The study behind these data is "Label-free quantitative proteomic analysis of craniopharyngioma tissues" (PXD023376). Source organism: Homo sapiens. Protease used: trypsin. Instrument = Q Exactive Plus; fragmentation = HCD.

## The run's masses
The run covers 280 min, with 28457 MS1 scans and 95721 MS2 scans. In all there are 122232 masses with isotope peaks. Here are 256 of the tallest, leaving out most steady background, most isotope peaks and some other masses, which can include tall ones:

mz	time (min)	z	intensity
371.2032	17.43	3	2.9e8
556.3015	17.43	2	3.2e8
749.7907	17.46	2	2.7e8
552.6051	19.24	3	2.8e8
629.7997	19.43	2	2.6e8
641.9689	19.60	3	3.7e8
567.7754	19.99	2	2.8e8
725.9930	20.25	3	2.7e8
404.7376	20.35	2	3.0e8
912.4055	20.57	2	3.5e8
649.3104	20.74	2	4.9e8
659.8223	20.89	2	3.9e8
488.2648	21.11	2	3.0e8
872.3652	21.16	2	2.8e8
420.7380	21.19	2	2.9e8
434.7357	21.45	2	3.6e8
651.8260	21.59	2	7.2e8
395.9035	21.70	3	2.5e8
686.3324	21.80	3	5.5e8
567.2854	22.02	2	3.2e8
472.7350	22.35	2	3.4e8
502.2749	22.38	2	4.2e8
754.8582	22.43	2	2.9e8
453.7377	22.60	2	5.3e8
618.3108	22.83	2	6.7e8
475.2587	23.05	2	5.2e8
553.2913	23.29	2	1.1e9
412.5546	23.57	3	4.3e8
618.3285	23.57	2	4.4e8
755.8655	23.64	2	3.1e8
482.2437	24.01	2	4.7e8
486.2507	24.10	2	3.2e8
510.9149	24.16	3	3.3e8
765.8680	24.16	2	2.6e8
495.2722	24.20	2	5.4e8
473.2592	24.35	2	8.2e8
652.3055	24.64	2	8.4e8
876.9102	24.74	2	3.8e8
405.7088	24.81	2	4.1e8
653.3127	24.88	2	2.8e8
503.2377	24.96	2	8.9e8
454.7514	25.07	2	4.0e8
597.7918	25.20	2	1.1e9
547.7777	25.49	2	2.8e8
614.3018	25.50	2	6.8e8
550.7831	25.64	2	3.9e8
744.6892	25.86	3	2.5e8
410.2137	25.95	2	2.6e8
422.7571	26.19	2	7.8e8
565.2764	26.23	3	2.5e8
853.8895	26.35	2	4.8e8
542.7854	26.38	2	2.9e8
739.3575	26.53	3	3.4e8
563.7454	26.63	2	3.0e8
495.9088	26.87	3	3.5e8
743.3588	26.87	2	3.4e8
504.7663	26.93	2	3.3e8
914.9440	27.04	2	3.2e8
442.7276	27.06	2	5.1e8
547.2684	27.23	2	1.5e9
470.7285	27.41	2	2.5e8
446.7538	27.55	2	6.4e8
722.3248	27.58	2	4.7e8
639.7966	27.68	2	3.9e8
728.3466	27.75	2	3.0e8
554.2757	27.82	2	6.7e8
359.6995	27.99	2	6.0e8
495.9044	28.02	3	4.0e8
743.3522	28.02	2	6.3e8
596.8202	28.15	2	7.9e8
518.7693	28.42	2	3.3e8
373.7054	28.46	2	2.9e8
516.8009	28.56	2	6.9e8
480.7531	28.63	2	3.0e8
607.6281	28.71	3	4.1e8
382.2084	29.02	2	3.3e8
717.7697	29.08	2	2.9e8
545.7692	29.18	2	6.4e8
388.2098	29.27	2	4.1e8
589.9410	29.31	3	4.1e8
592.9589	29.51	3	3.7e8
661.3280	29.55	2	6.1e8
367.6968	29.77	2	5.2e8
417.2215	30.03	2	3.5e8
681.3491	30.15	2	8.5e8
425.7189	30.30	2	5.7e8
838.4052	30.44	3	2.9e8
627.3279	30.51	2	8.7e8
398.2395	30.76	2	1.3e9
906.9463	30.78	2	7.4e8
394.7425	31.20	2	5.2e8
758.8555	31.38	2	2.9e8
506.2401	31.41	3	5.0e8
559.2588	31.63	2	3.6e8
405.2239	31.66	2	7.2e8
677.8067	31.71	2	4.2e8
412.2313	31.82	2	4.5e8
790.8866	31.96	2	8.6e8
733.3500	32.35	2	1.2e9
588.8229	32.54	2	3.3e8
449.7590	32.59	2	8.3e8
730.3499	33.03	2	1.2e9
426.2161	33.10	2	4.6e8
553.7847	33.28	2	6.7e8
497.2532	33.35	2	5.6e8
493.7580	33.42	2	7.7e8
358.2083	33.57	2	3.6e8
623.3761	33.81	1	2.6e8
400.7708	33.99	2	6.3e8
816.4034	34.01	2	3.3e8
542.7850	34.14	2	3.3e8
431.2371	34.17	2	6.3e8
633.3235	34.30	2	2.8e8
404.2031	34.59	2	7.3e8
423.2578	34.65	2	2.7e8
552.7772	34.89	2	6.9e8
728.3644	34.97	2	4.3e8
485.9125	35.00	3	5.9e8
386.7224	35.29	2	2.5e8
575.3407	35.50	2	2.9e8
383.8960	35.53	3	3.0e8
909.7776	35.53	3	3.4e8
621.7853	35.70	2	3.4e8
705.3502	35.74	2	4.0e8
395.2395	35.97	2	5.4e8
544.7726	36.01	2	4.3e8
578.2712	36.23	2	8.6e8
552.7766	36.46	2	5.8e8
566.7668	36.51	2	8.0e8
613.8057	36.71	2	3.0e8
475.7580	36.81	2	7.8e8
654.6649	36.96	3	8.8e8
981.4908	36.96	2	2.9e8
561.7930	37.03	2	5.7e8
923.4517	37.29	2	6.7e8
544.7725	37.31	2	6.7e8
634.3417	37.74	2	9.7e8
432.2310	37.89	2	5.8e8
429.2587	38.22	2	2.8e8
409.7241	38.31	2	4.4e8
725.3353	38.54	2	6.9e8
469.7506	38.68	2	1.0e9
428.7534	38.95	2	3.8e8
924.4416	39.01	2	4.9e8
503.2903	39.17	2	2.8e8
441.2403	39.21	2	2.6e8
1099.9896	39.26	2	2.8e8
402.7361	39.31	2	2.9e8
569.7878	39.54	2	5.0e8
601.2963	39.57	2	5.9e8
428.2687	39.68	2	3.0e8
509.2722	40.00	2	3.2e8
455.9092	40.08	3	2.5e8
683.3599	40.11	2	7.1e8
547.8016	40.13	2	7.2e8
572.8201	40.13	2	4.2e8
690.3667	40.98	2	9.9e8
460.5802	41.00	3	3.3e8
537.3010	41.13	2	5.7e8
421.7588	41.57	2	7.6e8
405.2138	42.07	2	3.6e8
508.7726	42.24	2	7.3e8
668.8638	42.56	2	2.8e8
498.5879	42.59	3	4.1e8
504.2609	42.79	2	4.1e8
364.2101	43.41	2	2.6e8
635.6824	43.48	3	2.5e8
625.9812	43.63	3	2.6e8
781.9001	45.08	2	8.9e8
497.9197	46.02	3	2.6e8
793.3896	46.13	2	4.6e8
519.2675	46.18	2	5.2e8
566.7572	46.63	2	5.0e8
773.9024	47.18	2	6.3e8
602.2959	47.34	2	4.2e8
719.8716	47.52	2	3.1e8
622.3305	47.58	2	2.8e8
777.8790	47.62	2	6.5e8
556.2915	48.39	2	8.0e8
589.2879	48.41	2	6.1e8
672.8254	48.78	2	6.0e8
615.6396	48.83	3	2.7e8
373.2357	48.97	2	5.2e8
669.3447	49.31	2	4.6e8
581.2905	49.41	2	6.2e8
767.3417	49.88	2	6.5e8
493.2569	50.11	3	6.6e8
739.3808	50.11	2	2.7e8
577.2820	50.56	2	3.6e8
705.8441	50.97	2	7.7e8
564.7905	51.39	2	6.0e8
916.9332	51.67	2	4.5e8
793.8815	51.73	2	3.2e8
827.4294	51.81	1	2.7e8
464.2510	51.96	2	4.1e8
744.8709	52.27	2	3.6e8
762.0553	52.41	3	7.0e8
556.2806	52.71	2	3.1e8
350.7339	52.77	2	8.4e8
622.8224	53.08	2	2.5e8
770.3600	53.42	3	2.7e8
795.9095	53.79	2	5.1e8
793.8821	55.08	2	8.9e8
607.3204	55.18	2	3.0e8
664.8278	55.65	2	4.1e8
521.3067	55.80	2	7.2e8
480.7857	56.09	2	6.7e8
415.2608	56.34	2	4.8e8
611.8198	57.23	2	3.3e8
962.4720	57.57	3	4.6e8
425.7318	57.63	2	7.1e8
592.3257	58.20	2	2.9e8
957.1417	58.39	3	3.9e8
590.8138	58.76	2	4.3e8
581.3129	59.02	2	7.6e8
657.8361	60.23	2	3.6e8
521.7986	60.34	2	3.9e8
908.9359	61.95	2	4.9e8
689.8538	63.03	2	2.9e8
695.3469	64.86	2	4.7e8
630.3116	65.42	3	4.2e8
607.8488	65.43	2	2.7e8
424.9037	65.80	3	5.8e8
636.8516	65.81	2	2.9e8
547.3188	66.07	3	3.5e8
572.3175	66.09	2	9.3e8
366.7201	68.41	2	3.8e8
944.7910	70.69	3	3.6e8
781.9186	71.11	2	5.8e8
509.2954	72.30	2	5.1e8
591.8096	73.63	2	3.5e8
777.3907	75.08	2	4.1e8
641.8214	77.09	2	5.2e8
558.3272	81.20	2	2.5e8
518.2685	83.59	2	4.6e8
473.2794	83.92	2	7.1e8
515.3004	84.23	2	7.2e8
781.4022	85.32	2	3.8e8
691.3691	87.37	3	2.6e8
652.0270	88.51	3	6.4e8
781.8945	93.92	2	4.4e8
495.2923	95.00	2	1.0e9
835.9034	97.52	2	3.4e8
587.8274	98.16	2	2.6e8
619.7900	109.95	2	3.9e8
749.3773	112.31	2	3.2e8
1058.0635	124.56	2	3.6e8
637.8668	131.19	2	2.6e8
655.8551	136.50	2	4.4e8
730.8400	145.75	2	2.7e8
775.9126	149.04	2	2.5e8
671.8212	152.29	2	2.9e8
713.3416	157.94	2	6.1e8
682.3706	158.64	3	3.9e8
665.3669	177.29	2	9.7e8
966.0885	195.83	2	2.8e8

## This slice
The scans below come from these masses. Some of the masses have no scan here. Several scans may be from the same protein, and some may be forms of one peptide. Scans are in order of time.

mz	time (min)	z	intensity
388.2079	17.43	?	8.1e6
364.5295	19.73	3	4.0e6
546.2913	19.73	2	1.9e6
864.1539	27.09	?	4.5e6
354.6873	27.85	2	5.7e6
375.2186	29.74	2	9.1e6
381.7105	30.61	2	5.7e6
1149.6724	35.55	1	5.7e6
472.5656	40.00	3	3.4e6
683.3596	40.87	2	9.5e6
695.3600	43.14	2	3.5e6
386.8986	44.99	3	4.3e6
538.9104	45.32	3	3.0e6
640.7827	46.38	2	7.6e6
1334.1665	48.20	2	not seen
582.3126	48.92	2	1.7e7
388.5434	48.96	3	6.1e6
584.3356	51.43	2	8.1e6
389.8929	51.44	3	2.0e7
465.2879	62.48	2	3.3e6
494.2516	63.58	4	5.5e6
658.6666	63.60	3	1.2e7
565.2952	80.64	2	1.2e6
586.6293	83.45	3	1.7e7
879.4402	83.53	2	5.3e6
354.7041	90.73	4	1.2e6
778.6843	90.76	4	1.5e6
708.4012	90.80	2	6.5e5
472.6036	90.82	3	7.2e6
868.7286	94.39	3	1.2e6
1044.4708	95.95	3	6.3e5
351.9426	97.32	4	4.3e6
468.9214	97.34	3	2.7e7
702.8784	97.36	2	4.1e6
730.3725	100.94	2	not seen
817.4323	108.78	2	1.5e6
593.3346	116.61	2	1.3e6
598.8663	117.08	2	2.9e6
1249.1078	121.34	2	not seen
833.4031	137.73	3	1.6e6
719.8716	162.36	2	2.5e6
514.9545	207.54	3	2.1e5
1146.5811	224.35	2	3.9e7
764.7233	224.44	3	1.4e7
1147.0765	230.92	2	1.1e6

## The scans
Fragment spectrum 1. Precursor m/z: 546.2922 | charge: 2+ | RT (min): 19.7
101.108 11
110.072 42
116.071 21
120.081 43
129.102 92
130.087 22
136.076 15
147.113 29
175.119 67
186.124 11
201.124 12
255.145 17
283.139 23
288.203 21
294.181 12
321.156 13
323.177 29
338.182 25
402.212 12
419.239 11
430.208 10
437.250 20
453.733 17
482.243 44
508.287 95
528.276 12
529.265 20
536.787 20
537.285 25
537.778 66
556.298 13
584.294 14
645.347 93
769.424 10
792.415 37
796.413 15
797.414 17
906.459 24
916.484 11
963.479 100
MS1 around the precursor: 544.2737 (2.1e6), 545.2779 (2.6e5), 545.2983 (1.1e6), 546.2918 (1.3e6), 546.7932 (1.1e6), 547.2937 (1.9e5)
Best hit: KGNFHAVYR [secure]
From: Protein S100-A8 (S100A8, P05109)
Annotation: 963.479 is y8; 508.287 is y4; 645.347 is y5; 175.119 is y1; 537.778 is precursor-NH3(2+); 482.243 is y8(2+); 120.081 is F immonium; 110.072 is H immonium; 792.415 is y6; 323.177 is y5(2+); 537.285 is precursor-H2O(2+); 338.182 is y2; 906.459 is y7; 283.139 is b3-NH3; 437.250 is y3; 453.733 is y7(2+); 136.076 is Y immonium; 584.294 is b5; 321.156 is y2-NH3; 556.298 is a5; 419.239 is y3-H2O; 101.108 is a1; 186.124 is b2; 430.208 is b4-NH3

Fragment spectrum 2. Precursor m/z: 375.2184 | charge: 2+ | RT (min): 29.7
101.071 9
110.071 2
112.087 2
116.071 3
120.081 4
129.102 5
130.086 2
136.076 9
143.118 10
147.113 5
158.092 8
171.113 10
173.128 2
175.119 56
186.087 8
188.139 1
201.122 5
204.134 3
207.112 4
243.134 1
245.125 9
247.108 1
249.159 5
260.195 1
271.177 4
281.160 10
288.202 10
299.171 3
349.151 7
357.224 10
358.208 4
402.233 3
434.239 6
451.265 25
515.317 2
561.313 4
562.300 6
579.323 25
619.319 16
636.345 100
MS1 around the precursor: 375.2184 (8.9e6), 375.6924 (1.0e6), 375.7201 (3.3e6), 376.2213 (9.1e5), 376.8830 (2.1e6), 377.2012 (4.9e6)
Best hit: LGLFSGR [outside chance]
From: Integrator complex subunit 5 (INTS5, Q6P9B9), if the peptide is right
Annotation: 636.345 is y6; 175.119 is y1; 579.323 is y5; 619.319 is y6-NH3; 281.160 is y5-H2O(2+); 143.118 is a2; 171.113 is b2; 158.092 is y1-NH3; 562.300 is y5-NH3; 120.081 is F immonium; 561.313 is y5-H2O; 112.087 is R-NH3 immonium

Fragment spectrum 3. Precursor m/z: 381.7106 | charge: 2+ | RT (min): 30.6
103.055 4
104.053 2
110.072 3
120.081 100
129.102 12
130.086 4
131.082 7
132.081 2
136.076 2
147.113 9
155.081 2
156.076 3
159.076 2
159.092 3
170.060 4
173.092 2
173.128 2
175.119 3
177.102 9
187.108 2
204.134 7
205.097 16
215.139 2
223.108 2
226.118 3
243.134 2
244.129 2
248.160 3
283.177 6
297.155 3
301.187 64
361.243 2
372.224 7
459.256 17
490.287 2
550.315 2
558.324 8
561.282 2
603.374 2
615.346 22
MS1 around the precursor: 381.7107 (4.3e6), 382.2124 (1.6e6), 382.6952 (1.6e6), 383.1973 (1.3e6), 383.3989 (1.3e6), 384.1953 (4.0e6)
Best hit: FGVSAPGK [secure]
From: Protein AHNAK2 (AHNAK2, Q8IVF2)
Annotation: 120.081 is F immonium; 301.187 is y3; 615.346 is y7; 459.256 is y5; 205.097 is b2; 129.102 is y1-H2O; 147.113 is y1; 177.102 is a2; 558.324 is y6; 131.082 is int SA-CO; 204.134 is y2; 372.224 is y4; 283.177 is y3-H2O; 130.086 is y1-NH3; 226.118 is int APG; 159.076 is int SA; 155.081 is int PG; 244.129 is int GVS; 187.108 is y2-NH3

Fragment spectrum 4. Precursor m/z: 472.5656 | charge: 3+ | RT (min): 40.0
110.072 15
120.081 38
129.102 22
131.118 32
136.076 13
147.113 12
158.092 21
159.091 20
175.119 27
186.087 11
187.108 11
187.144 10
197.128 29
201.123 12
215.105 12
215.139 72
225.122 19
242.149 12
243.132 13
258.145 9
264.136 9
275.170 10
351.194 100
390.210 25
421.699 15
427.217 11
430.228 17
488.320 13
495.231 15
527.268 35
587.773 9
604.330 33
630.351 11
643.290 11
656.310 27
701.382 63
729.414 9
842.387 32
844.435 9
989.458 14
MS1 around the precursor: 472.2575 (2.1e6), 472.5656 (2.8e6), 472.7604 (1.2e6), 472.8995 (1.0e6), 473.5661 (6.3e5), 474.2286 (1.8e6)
Best hit: LQNAFWEHGASR [secure]
From: RelA-associated inhibitor (PPP1R13L, Q8WUF5)
Annotation: 120.081 is F immonium; 527.268 is y5; 842.387 is y7; 656.310 is y6; 175.119 is y1; 390.210 is y4; 158.092 is y1-NH3; 159.091 is W immonium; 225.122 is b2-NH3; 421.699 is y7(2+); 495.231 is y8(2+); 110.072 is H immonium; 989.458 is y8; 242.149 is b2; 643.290 is y11-NH3(2+); 264.136 is y5(2+); 587.773 is y10(2+)

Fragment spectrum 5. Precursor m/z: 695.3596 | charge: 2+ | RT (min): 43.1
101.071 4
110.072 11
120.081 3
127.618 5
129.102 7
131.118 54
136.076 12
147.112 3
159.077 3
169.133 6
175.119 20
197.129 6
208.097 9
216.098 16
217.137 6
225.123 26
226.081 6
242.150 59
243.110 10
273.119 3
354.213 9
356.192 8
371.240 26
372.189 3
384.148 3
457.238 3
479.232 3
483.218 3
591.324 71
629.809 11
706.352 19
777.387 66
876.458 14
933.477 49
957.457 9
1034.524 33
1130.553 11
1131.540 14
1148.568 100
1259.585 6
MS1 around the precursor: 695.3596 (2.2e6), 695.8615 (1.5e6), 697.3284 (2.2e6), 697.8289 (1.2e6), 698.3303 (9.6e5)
Best hit: LQNTGVADGYPVR [secure]
From: Palladin (PALLD, Q8WX93)
Annotation: 1148.568 is y11; 591.324 is y5; 777.387 is y7; 242.150 is b2; 933.477 is y9; 1034.524 is y10; 371.240 is y3; 225.123 is b2-NH3; 175.119 is y1; 706.352 is y6; 216.098 is int NT; 876.458 is y8; 1131.540 is y11-NH3; 136.076 is Y immonium; 1130.553 is y11-H2O; 629.809 is y12-H2O(2+); 243.110 is int QN; 354.213 is y3-NH3; 356.192 is b3; 197.129 is int PV; 169.133 is int PV-CO; 101.071 is Q immonium; 372.189 is int NTGV; 273.119 is int NTG; 457.238 is b4; 159.077 is int TG

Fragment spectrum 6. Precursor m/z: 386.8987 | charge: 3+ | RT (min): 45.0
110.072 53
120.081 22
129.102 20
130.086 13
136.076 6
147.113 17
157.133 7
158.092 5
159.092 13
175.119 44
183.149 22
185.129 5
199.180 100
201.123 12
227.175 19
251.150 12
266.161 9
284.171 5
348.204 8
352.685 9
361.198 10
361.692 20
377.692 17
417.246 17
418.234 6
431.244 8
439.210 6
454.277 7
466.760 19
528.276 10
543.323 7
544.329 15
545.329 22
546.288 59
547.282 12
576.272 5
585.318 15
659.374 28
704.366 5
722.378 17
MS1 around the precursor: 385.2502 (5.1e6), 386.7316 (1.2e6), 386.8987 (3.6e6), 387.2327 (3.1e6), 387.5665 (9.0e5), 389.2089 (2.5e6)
Best hit: LLPLHMGLHK [secure]
From: Protein-glutamine gamma-glutamyltransferase 2 (TGM2, P21980)
Annotation: 199.180 is a2; 110.072 is H immonium; 361.692 is y6(2+); 129.102 is y1-H2O; 227.175 is b2; 466.760 is y8(2+); 147.113 is y1; 722.378 is y6; 585.318 is y5; 130.086 is y1-NH3; 251.150 is int LH; 266.161 is y2-H2O; 348.204 is int PLH; 454.277 is y4; 439.210 is int LHMG; 418.234 is y7(2+); 284.171 is y2

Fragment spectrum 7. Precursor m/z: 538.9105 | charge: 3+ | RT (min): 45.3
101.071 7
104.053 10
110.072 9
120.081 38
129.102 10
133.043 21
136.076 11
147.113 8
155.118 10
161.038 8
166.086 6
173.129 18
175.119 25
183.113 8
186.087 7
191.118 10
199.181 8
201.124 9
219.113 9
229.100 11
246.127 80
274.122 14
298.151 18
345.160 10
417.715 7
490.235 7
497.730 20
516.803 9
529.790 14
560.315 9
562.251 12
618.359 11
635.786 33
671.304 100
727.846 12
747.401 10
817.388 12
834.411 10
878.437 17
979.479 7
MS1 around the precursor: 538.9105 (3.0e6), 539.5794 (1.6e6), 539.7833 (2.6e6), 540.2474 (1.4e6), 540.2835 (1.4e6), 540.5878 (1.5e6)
Best hit: C(+57.02)LAFEC(+57.02)PENYRR [secure]
From: Fibulin-1 (FBLN1, P23142)
Annotation: 671.304 is y10(2+); 246.127 is a2; 120.081 is F immonium; 635.786 is y9(2+); 175.119 is y1; 133.043 is a1; 497.730 is y7(2+); 274.122 is b2; 562.251 is y8(2+); 727.846 is y11(2+); 817.388 is y6-NH3; 136.076 is Y immonium; 191.118 is int AF-CO; 345.160 is b3; 219.113 is int AF; 417.715 is y6(2+)

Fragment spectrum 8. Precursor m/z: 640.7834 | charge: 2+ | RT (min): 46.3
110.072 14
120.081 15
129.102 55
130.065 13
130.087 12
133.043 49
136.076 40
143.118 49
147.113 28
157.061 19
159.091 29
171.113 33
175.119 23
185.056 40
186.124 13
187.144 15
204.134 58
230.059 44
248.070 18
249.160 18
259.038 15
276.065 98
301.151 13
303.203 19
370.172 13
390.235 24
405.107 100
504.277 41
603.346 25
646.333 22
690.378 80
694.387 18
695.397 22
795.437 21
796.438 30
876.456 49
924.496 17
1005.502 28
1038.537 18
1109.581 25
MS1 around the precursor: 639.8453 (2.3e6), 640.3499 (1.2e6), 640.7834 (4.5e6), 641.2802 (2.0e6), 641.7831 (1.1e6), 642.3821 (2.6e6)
Best hit: C(+57.02)DEWSVNSVGK [secure]
From: Serotransferrin (TF, P02787)
Annotation: 405.107 is b3; 276.065 is b2; 690.378 is y7; 204.134 is y2; 129.102 is y1-H2O; 133.043 is a1; 876.456 is y8; 504.277 is y5; 159.091 is W immonium; 1005.502 is y9; 147.113 is y1; 603.346 is y6; 390.235 is y4; 303.203 is y3; 248.070 is a2; 186.124 is y2-H2O; 301.151 is int SVN; 130.087 is y1-NH3

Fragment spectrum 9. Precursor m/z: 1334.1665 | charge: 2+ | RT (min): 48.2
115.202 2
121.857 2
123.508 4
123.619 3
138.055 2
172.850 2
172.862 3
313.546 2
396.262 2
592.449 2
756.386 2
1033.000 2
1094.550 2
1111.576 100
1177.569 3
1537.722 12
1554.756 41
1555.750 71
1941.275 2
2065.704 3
Best hit: no confident match

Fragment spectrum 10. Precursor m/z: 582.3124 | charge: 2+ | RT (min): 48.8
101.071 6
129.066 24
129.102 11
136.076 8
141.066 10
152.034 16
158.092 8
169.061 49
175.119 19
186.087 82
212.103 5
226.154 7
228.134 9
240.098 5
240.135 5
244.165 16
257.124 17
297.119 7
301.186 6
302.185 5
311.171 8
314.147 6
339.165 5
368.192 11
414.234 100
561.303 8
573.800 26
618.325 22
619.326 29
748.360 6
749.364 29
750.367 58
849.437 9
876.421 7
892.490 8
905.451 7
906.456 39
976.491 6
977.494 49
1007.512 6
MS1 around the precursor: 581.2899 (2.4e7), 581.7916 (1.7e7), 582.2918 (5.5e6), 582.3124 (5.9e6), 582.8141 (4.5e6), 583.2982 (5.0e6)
Best hit: RDFSLEQLR [probable]
From: Membrane-associated progesterone receptor component 2 (PGRMC2, O15173)
Annotation: 619.326 is b5; 573.800 is precursor-NH3(2+); 175.119 is y1; 158.092 is y1-NH3; 892.490 is y7; 876.421 is b7; 748.360 is b6; 101.071 is Q immonium; 1007.512 is y8
Looks chimeric with: GQAGVM(+15.99)GFPGPK, charge 2, m/z 581.29; its peaks: 186.087 is b2; 244.165 is y2; 257.124 is b3; 301.186 is y3; 314.147 is b4; 749.364 is y7; 905.451 is y9; 976.491 is y10

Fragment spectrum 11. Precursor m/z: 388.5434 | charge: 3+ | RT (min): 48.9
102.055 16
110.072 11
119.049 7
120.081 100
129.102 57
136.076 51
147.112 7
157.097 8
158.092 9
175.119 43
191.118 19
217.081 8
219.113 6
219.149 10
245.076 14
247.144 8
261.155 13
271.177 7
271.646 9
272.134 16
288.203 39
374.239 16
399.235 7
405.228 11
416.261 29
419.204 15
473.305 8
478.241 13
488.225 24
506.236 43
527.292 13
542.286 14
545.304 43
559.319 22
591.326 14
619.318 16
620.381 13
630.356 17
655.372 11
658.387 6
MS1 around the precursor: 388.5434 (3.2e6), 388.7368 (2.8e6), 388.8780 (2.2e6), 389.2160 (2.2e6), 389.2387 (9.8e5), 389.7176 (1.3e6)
Best hit: RDFSLEQLR [secure]
From: Membrane-associated progesterone receptor component 2 (PGRMC2, O15173)
Annotation: 120.081 is F immonium; 506.236 is b4; 175.119 is y1; 545.304 is y4; 288.203 is y2; 416.261 is y3; 488.225 is b4-H2O; 272.134 is b2; 102.055 is E immonium; 619.318 is b5; 419.204 is b3; 591.326 is a5; 478.241 is a4; 527.292 is y4-H2O; 158.092 is y1-NH3; 271.177 is y2-NH3; 399.235 is y3-NH3; 658.387 is y5

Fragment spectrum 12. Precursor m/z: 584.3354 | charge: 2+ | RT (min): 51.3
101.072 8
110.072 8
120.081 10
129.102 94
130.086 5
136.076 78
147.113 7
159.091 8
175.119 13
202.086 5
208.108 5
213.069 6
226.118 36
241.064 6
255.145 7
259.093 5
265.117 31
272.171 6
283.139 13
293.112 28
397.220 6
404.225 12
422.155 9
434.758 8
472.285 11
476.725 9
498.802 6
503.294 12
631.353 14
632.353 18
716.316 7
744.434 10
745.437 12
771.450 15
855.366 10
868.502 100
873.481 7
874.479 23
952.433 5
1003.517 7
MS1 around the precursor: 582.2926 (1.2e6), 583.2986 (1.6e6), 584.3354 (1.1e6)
Best hit: GNKPWISLPR [secure]
From: Small ribosomal subunit protein eS4, X isoform (RPS4X, P62701) (or a close relative)
Annotation: 868.502 is y7; 771.450 is y6; 175.119 is y1; 283.139 is b3-NH3; 472.285 is y4; 159.091 is W immonium; 434.758 is y7(2+); 255.145 is y2-NH3; 498.802 is y8(2+); 272.171 is y2; 397.220 is b4
Looks chimeric with: YEELQVTAGR, charge 2, m/z 583.30; its peaks: 293.112 is b2; 404.225 is y4; 422.155 is b3; 503.294 is y5; 631.353 is y6; 744.434 is y7; 873.481 is y8

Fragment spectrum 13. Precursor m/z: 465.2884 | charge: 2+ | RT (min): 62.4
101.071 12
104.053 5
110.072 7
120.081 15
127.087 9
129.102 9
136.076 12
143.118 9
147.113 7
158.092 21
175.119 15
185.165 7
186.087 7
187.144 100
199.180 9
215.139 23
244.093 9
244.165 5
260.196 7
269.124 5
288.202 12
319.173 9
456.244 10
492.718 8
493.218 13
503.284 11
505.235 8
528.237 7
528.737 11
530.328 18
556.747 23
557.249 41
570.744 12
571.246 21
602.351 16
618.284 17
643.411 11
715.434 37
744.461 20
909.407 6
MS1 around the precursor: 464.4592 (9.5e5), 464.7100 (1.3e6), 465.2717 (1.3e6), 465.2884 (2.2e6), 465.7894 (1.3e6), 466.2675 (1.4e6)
Best hit: TLLVNELK [probable] / TLINELVK [outside chance]
More than one peptide fits the precursor and some of the fragments.
From: Periostin (POSTN, Q15063)
Annotation, taking the likeliest candidate: 187.144 is a2; 715.434 is y6; 215.139 is b2; 602.351 is y5; 503.284 is y4; 456.244 is int LVNE; 129.102 is y1-H2O; 147.113 is y1; 260.196 is y2

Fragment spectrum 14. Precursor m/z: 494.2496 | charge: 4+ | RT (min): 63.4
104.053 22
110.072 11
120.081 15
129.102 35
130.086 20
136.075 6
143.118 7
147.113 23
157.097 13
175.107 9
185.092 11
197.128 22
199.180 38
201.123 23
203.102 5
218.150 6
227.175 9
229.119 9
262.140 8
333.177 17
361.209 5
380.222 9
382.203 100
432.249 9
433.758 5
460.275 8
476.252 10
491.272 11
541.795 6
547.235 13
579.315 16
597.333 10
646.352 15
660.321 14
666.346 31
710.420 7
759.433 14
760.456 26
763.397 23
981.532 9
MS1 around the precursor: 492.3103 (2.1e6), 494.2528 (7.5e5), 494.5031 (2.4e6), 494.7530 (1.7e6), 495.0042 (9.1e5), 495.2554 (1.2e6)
Best hit: SKESDIMTTN(+0.98)GVIHVVDK [secure]
From: Periostin (POSTN, Q15063)
Annotation: 129.102 is y1-H2O; 147.113 is y1; 104.053 is M immonium; 130.086 is y1-NH3; 660.321 is b6; 547.235 is b5; 110.072 is H immonium; 491.272 is y9(2+); 597.333 is y5; 981.532 is y9; 262.140 is y2; 460.275 is y4; 710.420 is y6; 541.795 is y10(2+); 361.209 is y3; 433.758 is y8(2+)

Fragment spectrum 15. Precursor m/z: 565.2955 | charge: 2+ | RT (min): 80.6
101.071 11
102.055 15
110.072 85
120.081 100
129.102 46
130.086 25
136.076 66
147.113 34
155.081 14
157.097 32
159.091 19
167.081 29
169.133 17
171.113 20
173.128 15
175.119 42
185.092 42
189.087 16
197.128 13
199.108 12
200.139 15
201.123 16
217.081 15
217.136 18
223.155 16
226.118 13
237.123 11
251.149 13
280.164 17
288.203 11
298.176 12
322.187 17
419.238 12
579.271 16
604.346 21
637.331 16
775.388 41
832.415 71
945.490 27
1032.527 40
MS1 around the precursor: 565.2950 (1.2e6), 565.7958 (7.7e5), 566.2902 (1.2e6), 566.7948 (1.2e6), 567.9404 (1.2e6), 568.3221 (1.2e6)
Best hit: PSLGPVC(+57.02)PFR [secure]
From: Decorin (DCN, P07585)
Annotation: 120.081 is F immonium; 832.415 is y7; 185.092 is b2; 175.119 is y1; 775.388 is y6; 1032.527 is y9; 157.097 is a2; 167.081 is b2-H2O; 945.490 is y8; 171.113 is int LG; 322.187 is y2; 169.133 is int PV-CO; 280.164 is b3-H2O; 201.123 is int SL; 579.271 is y4; 173.128 is int SL-CO; 155.081 is int GP; 197.128 is int PV; 419.238 is y3; 298.176 is b3

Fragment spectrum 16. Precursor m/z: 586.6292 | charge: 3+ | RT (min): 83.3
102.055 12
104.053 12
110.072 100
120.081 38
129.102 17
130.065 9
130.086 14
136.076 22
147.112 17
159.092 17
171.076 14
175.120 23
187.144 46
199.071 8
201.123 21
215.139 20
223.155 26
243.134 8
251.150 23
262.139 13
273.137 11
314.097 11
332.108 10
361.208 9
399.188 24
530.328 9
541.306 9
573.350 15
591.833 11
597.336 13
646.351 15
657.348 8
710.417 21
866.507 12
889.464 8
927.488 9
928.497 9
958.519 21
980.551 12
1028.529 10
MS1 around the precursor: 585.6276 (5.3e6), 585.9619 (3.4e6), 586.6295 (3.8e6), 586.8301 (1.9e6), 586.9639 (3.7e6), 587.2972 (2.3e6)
Compared with scan 14, the neutral mass is about 216.10 Da lighter. Shared peaks include that scan's y1, y2, y3, y5 and y6.
Best hit: ESDIMTTNGVIHVVDK [secure]
From: Periostin (POSTN, Q15063)
Annotation: 110.072 is H immonium; 223.155 is int IH-CO; 251.150 is int IH; 710.417 is y6; 129.102 is y1-H2O; 147.112 is y1; 130.086 is y1-NH3; 262.139 is y2; 597.336 is y5; 102.055 is a1; 866.507 is y8; 980.551 is y9; 104.053 is M immonium; 314.097 is b3-H2O; 591.833 is y11(2+); 332.108 is b3; 361.208 is y3; 541.306 is y10(2+); 657.348 is y12(2+); 199.071 is b2-H2O

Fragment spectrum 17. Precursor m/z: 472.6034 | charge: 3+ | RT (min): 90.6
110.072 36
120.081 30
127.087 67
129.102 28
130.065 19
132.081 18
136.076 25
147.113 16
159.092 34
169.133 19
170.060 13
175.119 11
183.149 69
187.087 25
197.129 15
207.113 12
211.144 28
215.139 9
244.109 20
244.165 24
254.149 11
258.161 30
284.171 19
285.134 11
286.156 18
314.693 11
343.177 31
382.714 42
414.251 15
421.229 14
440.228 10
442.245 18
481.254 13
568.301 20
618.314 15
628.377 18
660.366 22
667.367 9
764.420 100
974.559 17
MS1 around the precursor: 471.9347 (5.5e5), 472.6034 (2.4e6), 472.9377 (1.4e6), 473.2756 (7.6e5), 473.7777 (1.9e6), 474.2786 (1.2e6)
Best hit: VWGVPIPVFHHK [secure]
From: Isoleucine--tRNA ligase, mitochondrial (IARS2, Q9NSE4)
Annotation: 764.420 is y6; 183.149 is int PI-CO; 382.714 is y6(2+); 110.072 is H immonium; 159.092 is W immonium; 343.177 is b3; 120.081 is F immonium; 258.161 is a2; 129.102 is y1-H2O; 211.144 is int PI; 244.109 is int WG; 568.301 is y4; 284.171 is y2; 169.133 is int VP-CO; 286.156 is b2; 442.245 is b4; 974.559 is y8; 147.113 is y1; 197.129 is int VP; 618.314 is int PVFHH; 414.251 is a4; 421.229 is y3; 481.254 is int PVFH; 285.134 is int FH; 254.149 is int GVP; 440.228 is int WGVP; 667.367 is y5

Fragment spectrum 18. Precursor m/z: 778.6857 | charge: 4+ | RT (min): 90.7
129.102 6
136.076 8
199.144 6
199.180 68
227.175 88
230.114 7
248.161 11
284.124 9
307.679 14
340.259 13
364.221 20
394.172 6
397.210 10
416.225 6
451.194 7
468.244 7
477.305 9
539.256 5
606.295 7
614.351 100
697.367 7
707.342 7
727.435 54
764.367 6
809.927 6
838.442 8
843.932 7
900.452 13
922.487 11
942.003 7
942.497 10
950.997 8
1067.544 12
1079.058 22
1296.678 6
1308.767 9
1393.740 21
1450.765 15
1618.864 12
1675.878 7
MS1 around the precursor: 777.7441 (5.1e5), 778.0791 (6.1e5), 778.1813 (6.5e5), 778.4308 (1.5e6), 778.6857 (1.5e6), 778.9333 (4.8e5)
Best hit: unidentified

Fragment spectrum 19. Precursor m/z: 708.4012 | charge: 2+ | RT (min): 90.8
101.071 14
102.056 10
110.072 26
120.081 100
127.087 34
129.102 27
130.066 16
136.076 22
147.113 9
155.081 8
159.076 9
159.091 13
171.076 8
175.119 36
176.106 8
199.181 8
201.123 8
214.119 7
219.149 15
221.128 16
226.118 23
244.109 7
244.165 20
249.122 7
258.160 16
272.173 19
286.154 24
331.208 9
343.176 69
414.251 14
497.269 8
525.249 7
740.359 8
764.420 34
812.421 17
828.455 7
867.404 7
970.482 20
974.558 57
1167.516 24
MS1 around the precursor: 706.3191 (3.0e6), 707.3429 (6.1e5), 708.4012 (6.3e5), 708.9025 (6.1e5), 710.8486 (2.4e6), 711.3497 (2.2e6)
Same neutral mass as scan 17, in a different charge state and at about the same time. The peaks in common include scan 17's b2, b3, y1, y6 and y8.
Best hit: VWGVPIPVFHHK [probable]
From: Isoleucine--tRNA ligase, mitochondrial (IARS2, Q9NSE4)
Annotation: 120.081 is F immonium; 343.176 is b3; 974.558 is y8; 764.420 is y6; 129.102 is y1-H2O; 110.072 is H immonium; 286.154 is b2; 258.160 is a2; 159.091 is W immonium; 147.113 is y1; 244.109 is int WG

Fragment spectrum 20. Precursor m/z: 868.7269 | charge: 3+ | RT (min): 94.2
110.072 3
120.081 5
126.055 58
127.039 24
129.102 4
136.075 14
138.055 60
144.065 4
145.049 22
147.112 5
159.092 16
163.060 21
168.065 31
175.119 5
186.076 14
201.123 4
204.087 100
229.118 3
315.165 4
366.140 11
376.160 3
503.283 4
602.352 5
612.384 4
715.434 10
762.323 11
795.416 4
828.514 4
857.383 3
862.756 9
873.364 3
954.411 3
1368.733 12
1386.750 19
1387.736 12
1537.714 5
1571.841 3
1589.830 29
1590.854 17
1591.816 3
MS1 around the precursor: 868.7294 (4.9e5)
Best hit: EVN(+1216.42)DTLLVNELK picked at isotope +1 [probable]
From: Periostin (POSTN, Q15063)
Annotation: 204.087 is oxonium HexNAc; 138.055 is oxonium HexNAc fragment; 168.065 is oxonium HexNAc-2H2O; 1589.830 is Y1; 1386.750 is Y0; 186.076 is oxonium HexNAc-H2O; 366.140 is oxonium HexHexNAc; 715.434 is y6; 602.352 is y5; 147.112 is y1; 144.065 is oxonium HexNAc fragment; 201.123 is a2; 503.283 is y4; 828.514 is y7; 795.416 is Y1(2+); 315.165 is a3; 129.102 is y1-H2O; 229.118 is b2

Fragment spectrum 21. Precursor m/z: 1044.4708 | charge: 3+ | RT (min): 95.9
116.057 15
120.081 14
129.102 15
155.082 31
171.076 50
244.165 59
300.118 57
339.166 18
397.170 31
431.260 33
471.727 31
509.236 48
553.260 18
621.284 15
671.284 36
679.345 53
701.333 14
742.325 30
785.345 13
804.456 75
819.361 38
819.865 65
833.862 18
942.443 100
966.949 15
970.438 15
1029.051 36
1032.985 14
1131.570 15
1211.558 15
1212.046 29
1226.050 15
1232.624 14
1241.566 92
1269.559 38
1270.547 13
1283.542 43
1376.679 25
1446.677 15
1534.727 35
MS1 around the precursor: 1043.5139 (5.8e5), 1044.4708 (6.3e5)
Best hit: not identified

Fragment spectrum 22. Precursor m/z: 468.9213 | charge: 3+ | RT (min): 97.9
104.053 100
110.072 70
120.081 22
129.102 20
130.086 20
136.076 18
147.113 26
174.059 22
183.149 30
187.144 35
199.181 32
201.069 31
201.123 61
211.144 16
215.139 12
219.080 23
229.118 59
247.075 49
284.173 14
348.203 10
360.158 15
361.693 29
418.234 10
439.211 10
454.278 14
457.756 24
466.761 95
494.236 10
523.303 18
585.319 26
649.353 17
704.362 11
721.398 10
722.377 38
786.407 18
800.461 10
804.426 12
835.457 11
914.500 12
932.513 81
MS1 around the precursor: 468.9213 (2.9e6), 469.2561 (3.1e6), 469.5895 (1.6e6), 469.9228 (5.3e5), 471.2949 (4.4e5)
Compared with scan 6, the neutral mass is about 246.07 Da heavier. The peaks in common include that scan's y1, y2, y4, y5, y6, y6(2+), y7(2+) and y8(2+).
Best hit: MDLLPLHMGLHK [secure]
From: Protein-glutamine gamma-glutamyltransferase 2 (TGM2, P21980)
Annotation: 104.053 is M immonium; 466.761 is y8(2+); 932.513 is y8; 110.072 is H immonium; 201.123 is int DL-CO; 229.118 is int DL; 247.075 is b2; 722.377 is y6; 183.149 is int LP-CO; 361.693 is y6(2+); 147.113 is y1; 585.319 is y5; 219.080 is a2; 129.102 is y1-H2O; 130.086 is y1-NH3; 523.303 is y9(2+); 649.353 is int PLHMGL; 211.144 is int LP; 360.158 is b3; 454.278 is y4; 284.173 is y2; 835.457 is y7; 439.211 is int LHMG; 418.234 is y7(2+); 348.203 is int PLH

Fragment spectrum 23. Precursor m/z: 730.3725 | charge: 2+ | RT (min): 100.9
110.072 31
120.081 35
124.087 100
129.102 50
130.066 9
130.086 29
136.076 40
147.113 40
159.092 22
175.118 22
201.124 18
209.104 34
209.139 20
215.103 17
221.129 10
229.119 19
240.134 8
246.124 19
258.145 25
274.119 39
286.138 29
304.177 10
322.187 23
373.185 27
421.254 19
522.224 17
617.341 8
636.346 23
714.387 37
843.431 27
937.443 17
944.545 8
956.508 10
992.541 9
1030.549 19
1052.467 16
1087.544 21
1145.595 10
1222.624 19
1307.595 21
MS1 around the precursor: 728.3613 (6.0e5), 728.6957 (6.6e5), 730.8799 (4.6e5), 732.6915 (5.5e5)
Best hit: SWVMIEPSGAVQR [secure]
From: Matrix-remodeling-associated protein 5 (MXRA5, Q9NR99)
Annotation: 274.119 is b2; 714.387 is y7; 373.185 is b3; 843.431 is y8; 159.092 is W immonium; 175.118 is y1; 1087.544 is y10; 246.124 is a2; 956.508 is y9; 617.341 is y6

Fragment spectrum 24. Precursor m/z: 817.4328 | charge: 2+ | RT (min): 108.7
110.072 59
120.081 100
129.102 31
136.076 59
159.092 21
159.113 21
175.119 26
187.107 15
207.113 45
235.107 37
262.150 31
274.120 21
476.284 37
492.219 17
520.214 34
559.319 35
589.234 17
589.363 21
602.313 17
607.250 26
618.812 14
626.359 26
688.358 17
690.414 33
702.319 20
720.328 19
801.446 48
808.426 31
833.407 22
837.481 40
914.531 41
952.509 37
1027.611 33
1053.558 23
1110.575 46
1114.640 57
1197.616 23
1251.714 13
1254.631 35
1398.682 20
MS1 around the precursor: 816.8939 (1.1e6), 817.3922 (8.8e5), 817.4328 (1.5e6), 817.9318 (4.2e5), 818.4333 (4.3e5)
Best hit: EN(-17.03)GVHSLIIEPVTSR [favoured]
From: Palladin (PALLD, Q8WX93), if the peptide is right
Annotation: 110.072 is H immonium; 1114.640 is y10; 801.446 is y7; 914.531 is y8; 1254.631 is b12-NH3; 559.319 is y5; 520.214 is b5; 1027.611 is y9; 808.426 is precursor-H2O(2+); 262.150 is y2; 607.250 is b6; 626.359 is y11(2+); 175.119 is y1; 833.407 is b8; 702.319 is b7-H2O; 720.328 is b7; 589.234 is b6-H2O; 492.219 is a5; 688.358 is y6; 1251.714 is y11

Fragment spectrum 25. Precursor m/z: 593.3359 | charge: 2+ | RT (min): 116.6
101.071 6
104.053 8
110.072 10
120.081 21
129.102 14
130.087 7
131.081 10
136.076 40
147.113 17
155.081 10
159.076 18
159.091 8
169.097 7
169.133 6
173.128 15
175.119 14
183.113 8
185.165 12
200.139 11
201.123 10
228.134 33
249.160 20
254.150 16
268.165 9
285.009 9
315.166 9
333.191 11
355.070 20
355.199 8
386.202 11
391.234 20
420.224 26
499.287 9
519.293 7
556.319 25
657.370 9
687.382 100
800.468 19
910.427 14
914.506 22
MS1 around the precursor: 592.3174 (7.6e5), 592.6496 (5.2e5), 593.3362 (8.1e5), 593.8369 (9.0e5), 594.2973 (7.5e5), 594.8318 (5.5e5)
Best hit: ASLNLPAVSWK [secure]
From: Catenin alpha-1 (CTNNA1, P35221)
Annotation: 687.382 is y6; 228.134 is int LN; 420.224 is y3; 914.506 is y8; 800.468 is y7; 159.076 is b2; 147.113 is y1; 254.150 is b3-H2O; 173.128 is int SL-CO; 129.102 is y1-H2O; 386.202 is b4; 200.139 is int LN-CO; 333.191 is y2; 131.081 is a2; 201.123 is int SL; 315.166 is int SLN; 499.287 is b5; 268.165 is int PAV; 355.199 is int PAVS; 183.113 is int SL-H2O; 159.091 is W immonium; 169.097 is int PA; 519.293 is y4; 130.087 is y1-NH3

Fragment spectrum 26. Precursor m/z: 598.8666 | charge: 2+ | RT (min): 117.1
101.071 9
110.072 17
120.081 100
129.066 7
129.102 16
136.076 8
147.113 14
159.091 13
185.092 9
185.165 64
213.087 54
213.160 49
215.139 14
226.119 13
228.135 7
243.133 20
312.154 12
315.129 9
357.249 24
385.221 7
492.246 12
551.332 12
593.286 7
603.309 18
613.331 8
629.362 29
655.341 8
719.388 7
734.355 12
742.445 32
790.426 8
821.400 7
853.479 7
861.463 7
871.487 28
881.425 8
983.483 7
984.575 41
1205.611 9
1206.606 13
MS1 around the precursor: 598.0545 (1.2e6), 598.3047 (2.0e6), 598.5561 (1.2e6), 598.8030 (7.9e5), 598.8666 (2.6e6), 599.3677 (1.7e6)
Best hit: IVIELGTNPLK [secure]
From: Decorin (DCN, P07585)
Annotation: 185.165 is a2; 213.160 is b2; 984.575 is y9; 742.445 is y7; 629.362 is y6; 871.487 is y8; 357.249 is y3; 129.102 is y1-H2O; 147.113 is y1; 853.479 is y8-H2O

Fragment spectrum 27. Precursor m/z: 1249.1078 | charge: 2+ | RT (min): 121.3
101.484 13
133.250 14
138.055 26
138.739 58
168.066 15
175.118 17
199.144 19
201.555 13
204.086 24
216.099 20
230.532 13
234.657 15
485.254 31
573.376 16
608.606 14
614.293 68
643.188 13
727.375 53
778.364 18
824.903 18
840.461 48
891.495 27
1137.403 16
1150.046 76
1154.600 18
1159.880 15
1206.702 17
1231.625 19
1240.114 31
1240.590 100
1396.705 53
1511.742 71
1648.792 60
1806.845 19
Best hit: VVTNYNSAHDQNSNLLIEYFR [secure]
From: Protein-glutamine gamma-glutamyltransferase 2 (TGM2, P21980)
Annotation: 1240.590 is precursor-NH3(2+); 1150.046 is y19(2+); 1511.742 is y12; 614.293 is y4; 1648.792 is y13; 1396.705 is y11; 727.375 is y5; 840.461 is y6; 485.254 is y3; 1240.114 is precursor-H2O(2+); 216.099 is int TN; 1806.845 is y15; 199.144 is b2; 778.364 is b7; 1154.600 is y9; 824.903 is y13(2+); 175.118 is y1

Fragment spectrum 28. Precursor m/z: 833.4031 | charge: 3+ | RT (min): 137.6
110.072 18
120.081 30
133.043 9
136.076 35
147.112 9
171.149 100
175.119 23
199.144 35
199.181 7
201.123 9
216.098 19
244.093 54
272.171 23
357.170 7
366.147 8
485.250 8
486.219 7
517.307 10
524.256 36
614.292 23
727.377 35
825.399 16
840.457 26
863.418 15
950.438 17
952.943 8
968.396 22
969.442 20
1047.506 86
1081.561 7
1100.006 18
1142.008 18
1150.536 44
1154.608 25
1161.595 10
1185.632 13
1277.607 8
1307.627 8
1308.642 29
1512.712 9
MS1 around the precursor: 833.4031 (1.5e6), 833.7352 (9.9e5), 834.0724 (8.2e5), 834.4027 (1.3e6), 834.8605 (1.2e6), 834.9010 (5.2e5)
Against scan 27, the neutral mass is about 0.99 Da heavier. Recurring here: that scan's b2, y1, y3, y4, y5, y6 and y9. Shifted by that mass, divided by the ion's charge: that scan's y13(2+) to 825.399, y19(2+) to 1150.536.
Best hit: VVTNYNSAHDQN(+0.98)SNLLIEYFR [probable] / VVTNYNSAHDQ(+0.98)NSNLLIEYFR [outside chance]
The doubt is over which residue is modified.
From: Protein-glutamine gamma-glutamyltransferase 2 (TGM2, P21980)
Annotation, taking the likeliest candidate: 171.149 is a2; 244.093 is int DQ; 1150.536 is y19(2+); 199.144 is b2; 136.076 is Y immonium; 727.377 is y5; 120.081 is F immonium; 840.457 is y6; 1154.608 is y9; 175.119 is y1; 614.292 is y4; 969.442 is b9-NH3; 216.098 is int TN; 110.072 is H immonium; 1142.008 is y19-NH3(2+); 1100.006 is y18(2+); 825.399 is y13(2+); 201.123 is int VT; 952.943 is y16-NH3(2+); 485.250 is y3

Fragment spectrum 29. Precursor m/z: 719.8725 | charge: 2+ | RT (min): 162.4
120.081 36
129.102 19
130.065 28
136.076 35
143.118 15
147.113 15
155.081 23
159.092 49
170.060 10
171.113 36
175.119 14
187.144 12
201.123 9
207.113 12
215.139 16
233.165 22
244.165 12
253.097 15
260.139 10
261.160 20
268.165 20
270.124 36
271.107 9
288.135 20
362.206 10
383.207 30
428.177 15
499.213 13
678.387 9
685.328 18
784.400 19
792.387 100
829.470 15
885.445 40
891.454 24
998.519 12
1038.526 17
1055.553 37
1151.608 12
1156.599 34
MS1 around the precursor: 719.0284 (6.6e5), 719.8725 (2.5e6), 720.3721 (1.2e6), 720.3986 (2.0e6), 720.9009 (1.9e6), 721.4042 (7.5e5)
Best hit: WTLFVPTNDAFK [probable]
From: Periostin (POSTN, Q15063)
Annotation: 792.387 is y7; 159.092 is W immonium; 120.081 is F immonium; 270.124 is b2-H2O; 383.207 is b3-H2O; 891.454 is y8; 288.135 is b2; 129.102 is y1-H2O; 1038.526 is y9; 147.113 is y1; 428.177 is int PTND; 499.213 is int PTNDA; 1151.608 is y10; 362.206 is int TLF; 260.139 is a2

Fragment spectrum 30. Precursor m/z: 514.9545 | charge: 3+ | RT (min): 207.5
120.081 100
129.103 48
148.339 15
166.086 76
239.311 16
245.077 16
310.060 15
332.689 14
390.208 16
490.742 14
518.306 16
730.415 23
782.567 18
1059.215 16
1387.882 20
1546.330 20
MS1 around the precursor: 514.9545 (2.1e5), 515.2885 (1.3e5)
Best hit: KKSHSIKPESWSK picked at isotope +1 [outside chance]
From: Mediator of RNA polymerase II transcription subunit 1 (MED1, Q15648), if the peptide is right
Annotation: 129.103 is b2(2+); 518.306 is b9(2+); 332.689 is b6-NH3(2+)

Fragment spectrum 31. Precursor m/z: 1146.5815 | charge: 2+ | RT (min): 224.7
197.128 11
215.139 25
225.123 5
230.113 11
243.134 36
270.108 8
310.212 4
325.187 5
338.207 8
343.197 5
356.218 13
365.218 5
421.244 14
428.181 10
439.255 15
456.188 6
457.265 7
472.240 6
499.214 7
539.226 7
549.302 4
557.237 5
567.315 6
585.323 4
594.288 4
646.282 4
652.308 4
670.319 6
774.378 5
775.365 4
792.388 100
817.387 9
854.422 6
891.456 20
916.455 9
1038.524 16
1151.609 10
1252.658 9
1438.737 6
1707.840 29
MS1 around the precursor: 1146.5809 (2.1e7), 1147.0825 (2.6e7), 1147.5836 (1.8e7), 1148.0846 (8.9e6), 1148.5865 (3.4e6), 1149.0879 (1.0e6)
Relative to scan 29, the neutral mass is about 853.42 Da heavier. Recurring here: that scan's y7, y8, y9 and y10.
Best hit: ELLTQPGDWTLFVPTNDAFK [secure]
From: Periostin (POSTN, Q15063)
Annotation: 792.388 is y7; 243.134 is b2; 1707.840 is y15; 215.139 is a2; 891.456 is y8; 1038.524 is y9; 439.255 is b4-H2O; 356.218 is b3; 230.113 is int TQ; 197.128 is int VP; 1151.609 is y10; 1252.658 is y11; 270.108 is int PGD; 338.207 is b3-H2O; 499.214 is int PTNDA; 457.265 is b4; 456.188 is int PGDW; 1438.737 is y12; 854.422 is b8; 670.319 is int PGDWTL; 567.315 is b5-H2O; 774.378 is y7-H2O; 343.197 is int LTQ; 225.123 is b2-H2O; 557.237 is int PGDWT; 325.187 is int LTQ-H2O; 365.218 is y3; 585.323 is b5; 646.282 is int PTNDAF; 775.365 is y7-NH3; 594.288 is y5

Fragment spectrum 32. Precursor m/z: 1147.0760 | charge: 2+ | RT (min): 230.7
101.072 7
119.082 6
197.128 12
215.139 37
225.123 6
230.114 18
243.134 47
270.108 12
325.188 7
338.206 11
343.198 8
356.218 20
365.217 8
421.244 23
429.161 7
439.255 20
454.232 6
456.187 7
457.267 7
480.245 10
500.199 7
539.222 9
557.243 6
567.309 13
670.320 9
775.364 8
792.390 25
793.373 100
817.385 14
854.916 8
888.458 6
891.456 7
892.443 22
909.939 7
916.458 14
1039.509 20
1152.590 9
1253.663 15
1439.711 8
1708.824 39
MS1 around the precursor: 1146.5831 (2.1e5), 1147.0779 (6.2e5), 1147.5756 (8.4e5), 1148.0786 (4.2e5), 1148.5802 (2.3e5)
Compared with scan 31, the neutral mass is about 0.99 Da heavier. Recurring here: that scan's b2, b3, b4 and y3. Moved by the same mass: that scan's y7 to 793.373, y8 to 892.443, y9 to 1039.509, y10 to 1152.590, y12 to 1439.711.
Best hit: ELLTQPGDWTLFVPTN(+0.98)DAFK [probable]
From: Periostin (POSTN, Q15063)
Annotation: 793.373 is y7; 243.134 is b2; 1708.824 is y15; 215.139 is a2; 892.443 is y8; 356.218 is b3; 439.255 is b4-H2O; 1039.509 is y9; 230.114 is int TQ; 567.309 is b5-H2O; 197.128 is int VP; 270.108 is int PGD; 338.206 is b3-H2O; 480.245 is y4; 1152.590 is y10; 670.320 is int PGDWTL; 854.916 is y15(2+); 343.198 is int LTQ; 1439.711 is y12; 775.364 is y7-H2O; 365.217 is y3; 500.199 is int PTN(+0.98)DA; 457.267 is b4; 429.161 is int PTN(+0.98)D; 909.939 is y16-H2O(2+); 456.187 is int PGDW; 325.188 is int LTQ-H2O; 101.072 is Q immonium; 225.123 is b2-H2O

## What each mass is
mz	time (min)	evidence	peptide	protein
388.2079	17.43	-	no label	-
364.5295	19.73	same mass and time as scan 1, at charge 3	KGNFHAVYR	S100A8
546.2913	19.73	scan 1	KGNFHAVYR	S100A8
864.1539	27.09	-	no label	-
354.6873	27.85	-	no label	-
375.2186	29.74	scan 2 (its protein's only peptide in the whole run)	LGLFSGR (only a guess)	INTS5, if the peptide is right (rests on one peptide)
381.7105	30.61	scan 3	FGVSAPGK	AHNAK2
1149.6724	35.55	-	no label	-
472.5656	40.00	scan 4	LQNAFWEHGASR	PPP1R13L
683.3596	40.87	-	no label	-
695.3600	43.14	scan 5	LQNTGVADGYPVR	PALLD
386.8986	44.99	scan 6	LLPLHMGLHK	TGM2
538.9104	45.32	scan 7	C(+57.02)LAFEC(+57.02)PENYRR	FBLN1
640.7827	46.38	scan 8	C(+57.02)DEWSVNSVGK	TF
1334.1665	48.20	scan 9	no label	-
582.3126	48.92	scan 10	RDFSLEQLR	PGRMC2
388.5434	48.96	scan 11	RDFSLEQLR	PGRMC2
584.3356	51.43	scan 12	GNKPWISLPR	RPS4X (or a close relative)
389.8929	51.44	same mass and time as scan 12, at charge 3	GNKPWISLPR	RPS4X (or a close relative)
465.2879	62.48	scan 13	TLLVNELK	POSTN
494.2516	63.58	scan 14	SKESDIMTTN(+0.98)GVIHVVDK	POSTN
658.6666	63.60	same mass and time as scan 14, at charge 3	SKESDIMTTN(+0.98)GVIHVVDK	POSTN
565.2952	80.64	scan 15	PSLGPVC(+57.02)PFR	DCN
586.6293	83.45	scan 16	ESDIMTTNGVIHVVDK	POSTN
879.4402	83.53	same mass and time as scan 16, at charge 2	ESDIMTTNGVIHVVDK	POSTN
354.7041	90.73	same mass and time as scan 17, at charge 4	VWGVPIPVFHHK	IARS2
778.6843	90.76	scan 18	no label	-
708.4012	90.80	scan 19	VWGVPIPVFHHK	IARS2
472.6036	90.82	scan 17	VWGVPIPVFHHK	IARS2
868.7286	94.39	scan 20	EVN(+1216.42)DTLLVNELK picked at isotope +1	POSTN
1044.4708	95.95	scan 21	no label	-
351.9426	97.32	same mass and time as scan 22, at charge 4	MDLLPLHMGLHK	TGM2
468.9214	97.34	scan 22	MDLLPLHMGLHK	TGM2
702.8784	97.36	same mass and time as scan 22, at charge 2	MDLLPLHMGLHK	TGM2
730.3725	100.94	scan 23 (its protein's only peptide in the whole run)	SWVMIEPSGAVQR	MXRA5 (rests on one peptide)
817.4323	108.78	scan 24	EN(-17.03)GVHSLIIEPVTSR (uncertain)	PALLD, if the peptide is right
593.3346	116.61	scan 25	ASLNLPAVSWK	CTNNA1
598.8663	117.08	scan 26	IVIELGTNPLK	DCN
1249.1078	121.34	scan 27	VVTNYNSAHDQNSNLLIEYFR	TGM2
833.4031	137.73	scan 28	VVTNYNSAHDQN(+0.98)SNLLIEYFR (site uncertain)	TGM2
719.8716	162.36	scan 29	WTLFVPTNDAFK	POSTN
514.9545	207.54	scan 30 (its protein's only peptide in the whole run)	KKSHSIKPESWSK picked at isotope +1 (only a guess)	MED1, if the peptide is right (rests on one peptide)
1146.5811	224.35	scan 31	ELLTQPGDWTLFVPTNDAFK	POSTN
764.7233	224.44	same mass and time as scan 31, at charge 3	ELLTQPGDWTLFVPTNDAFK	POSTN
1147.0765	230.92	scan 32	ELLTQPGDWTLFVPTN(+0.98)DAFK	POSTN

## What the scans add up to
- Scans 6, 22, 27 and 28: 3 peptides of Protein-glutamine gamma-glutamyltransferase 2 (TGM2, P21980). These scans cover residues 297-317 and 652-663 of its 687 residues.
- Scans 13, 14, 16, 20, 29, 31 and 32: 6 peptides of Periostin (POSTN, Q15063). These scans cover residues 523-542 and 597-626 of its 836 residues.
- Scans 15 and 26: 2 peptides of Decorin (DCN, P07585). These scans cover residues 48-57 and 177-187 of its 359 residues.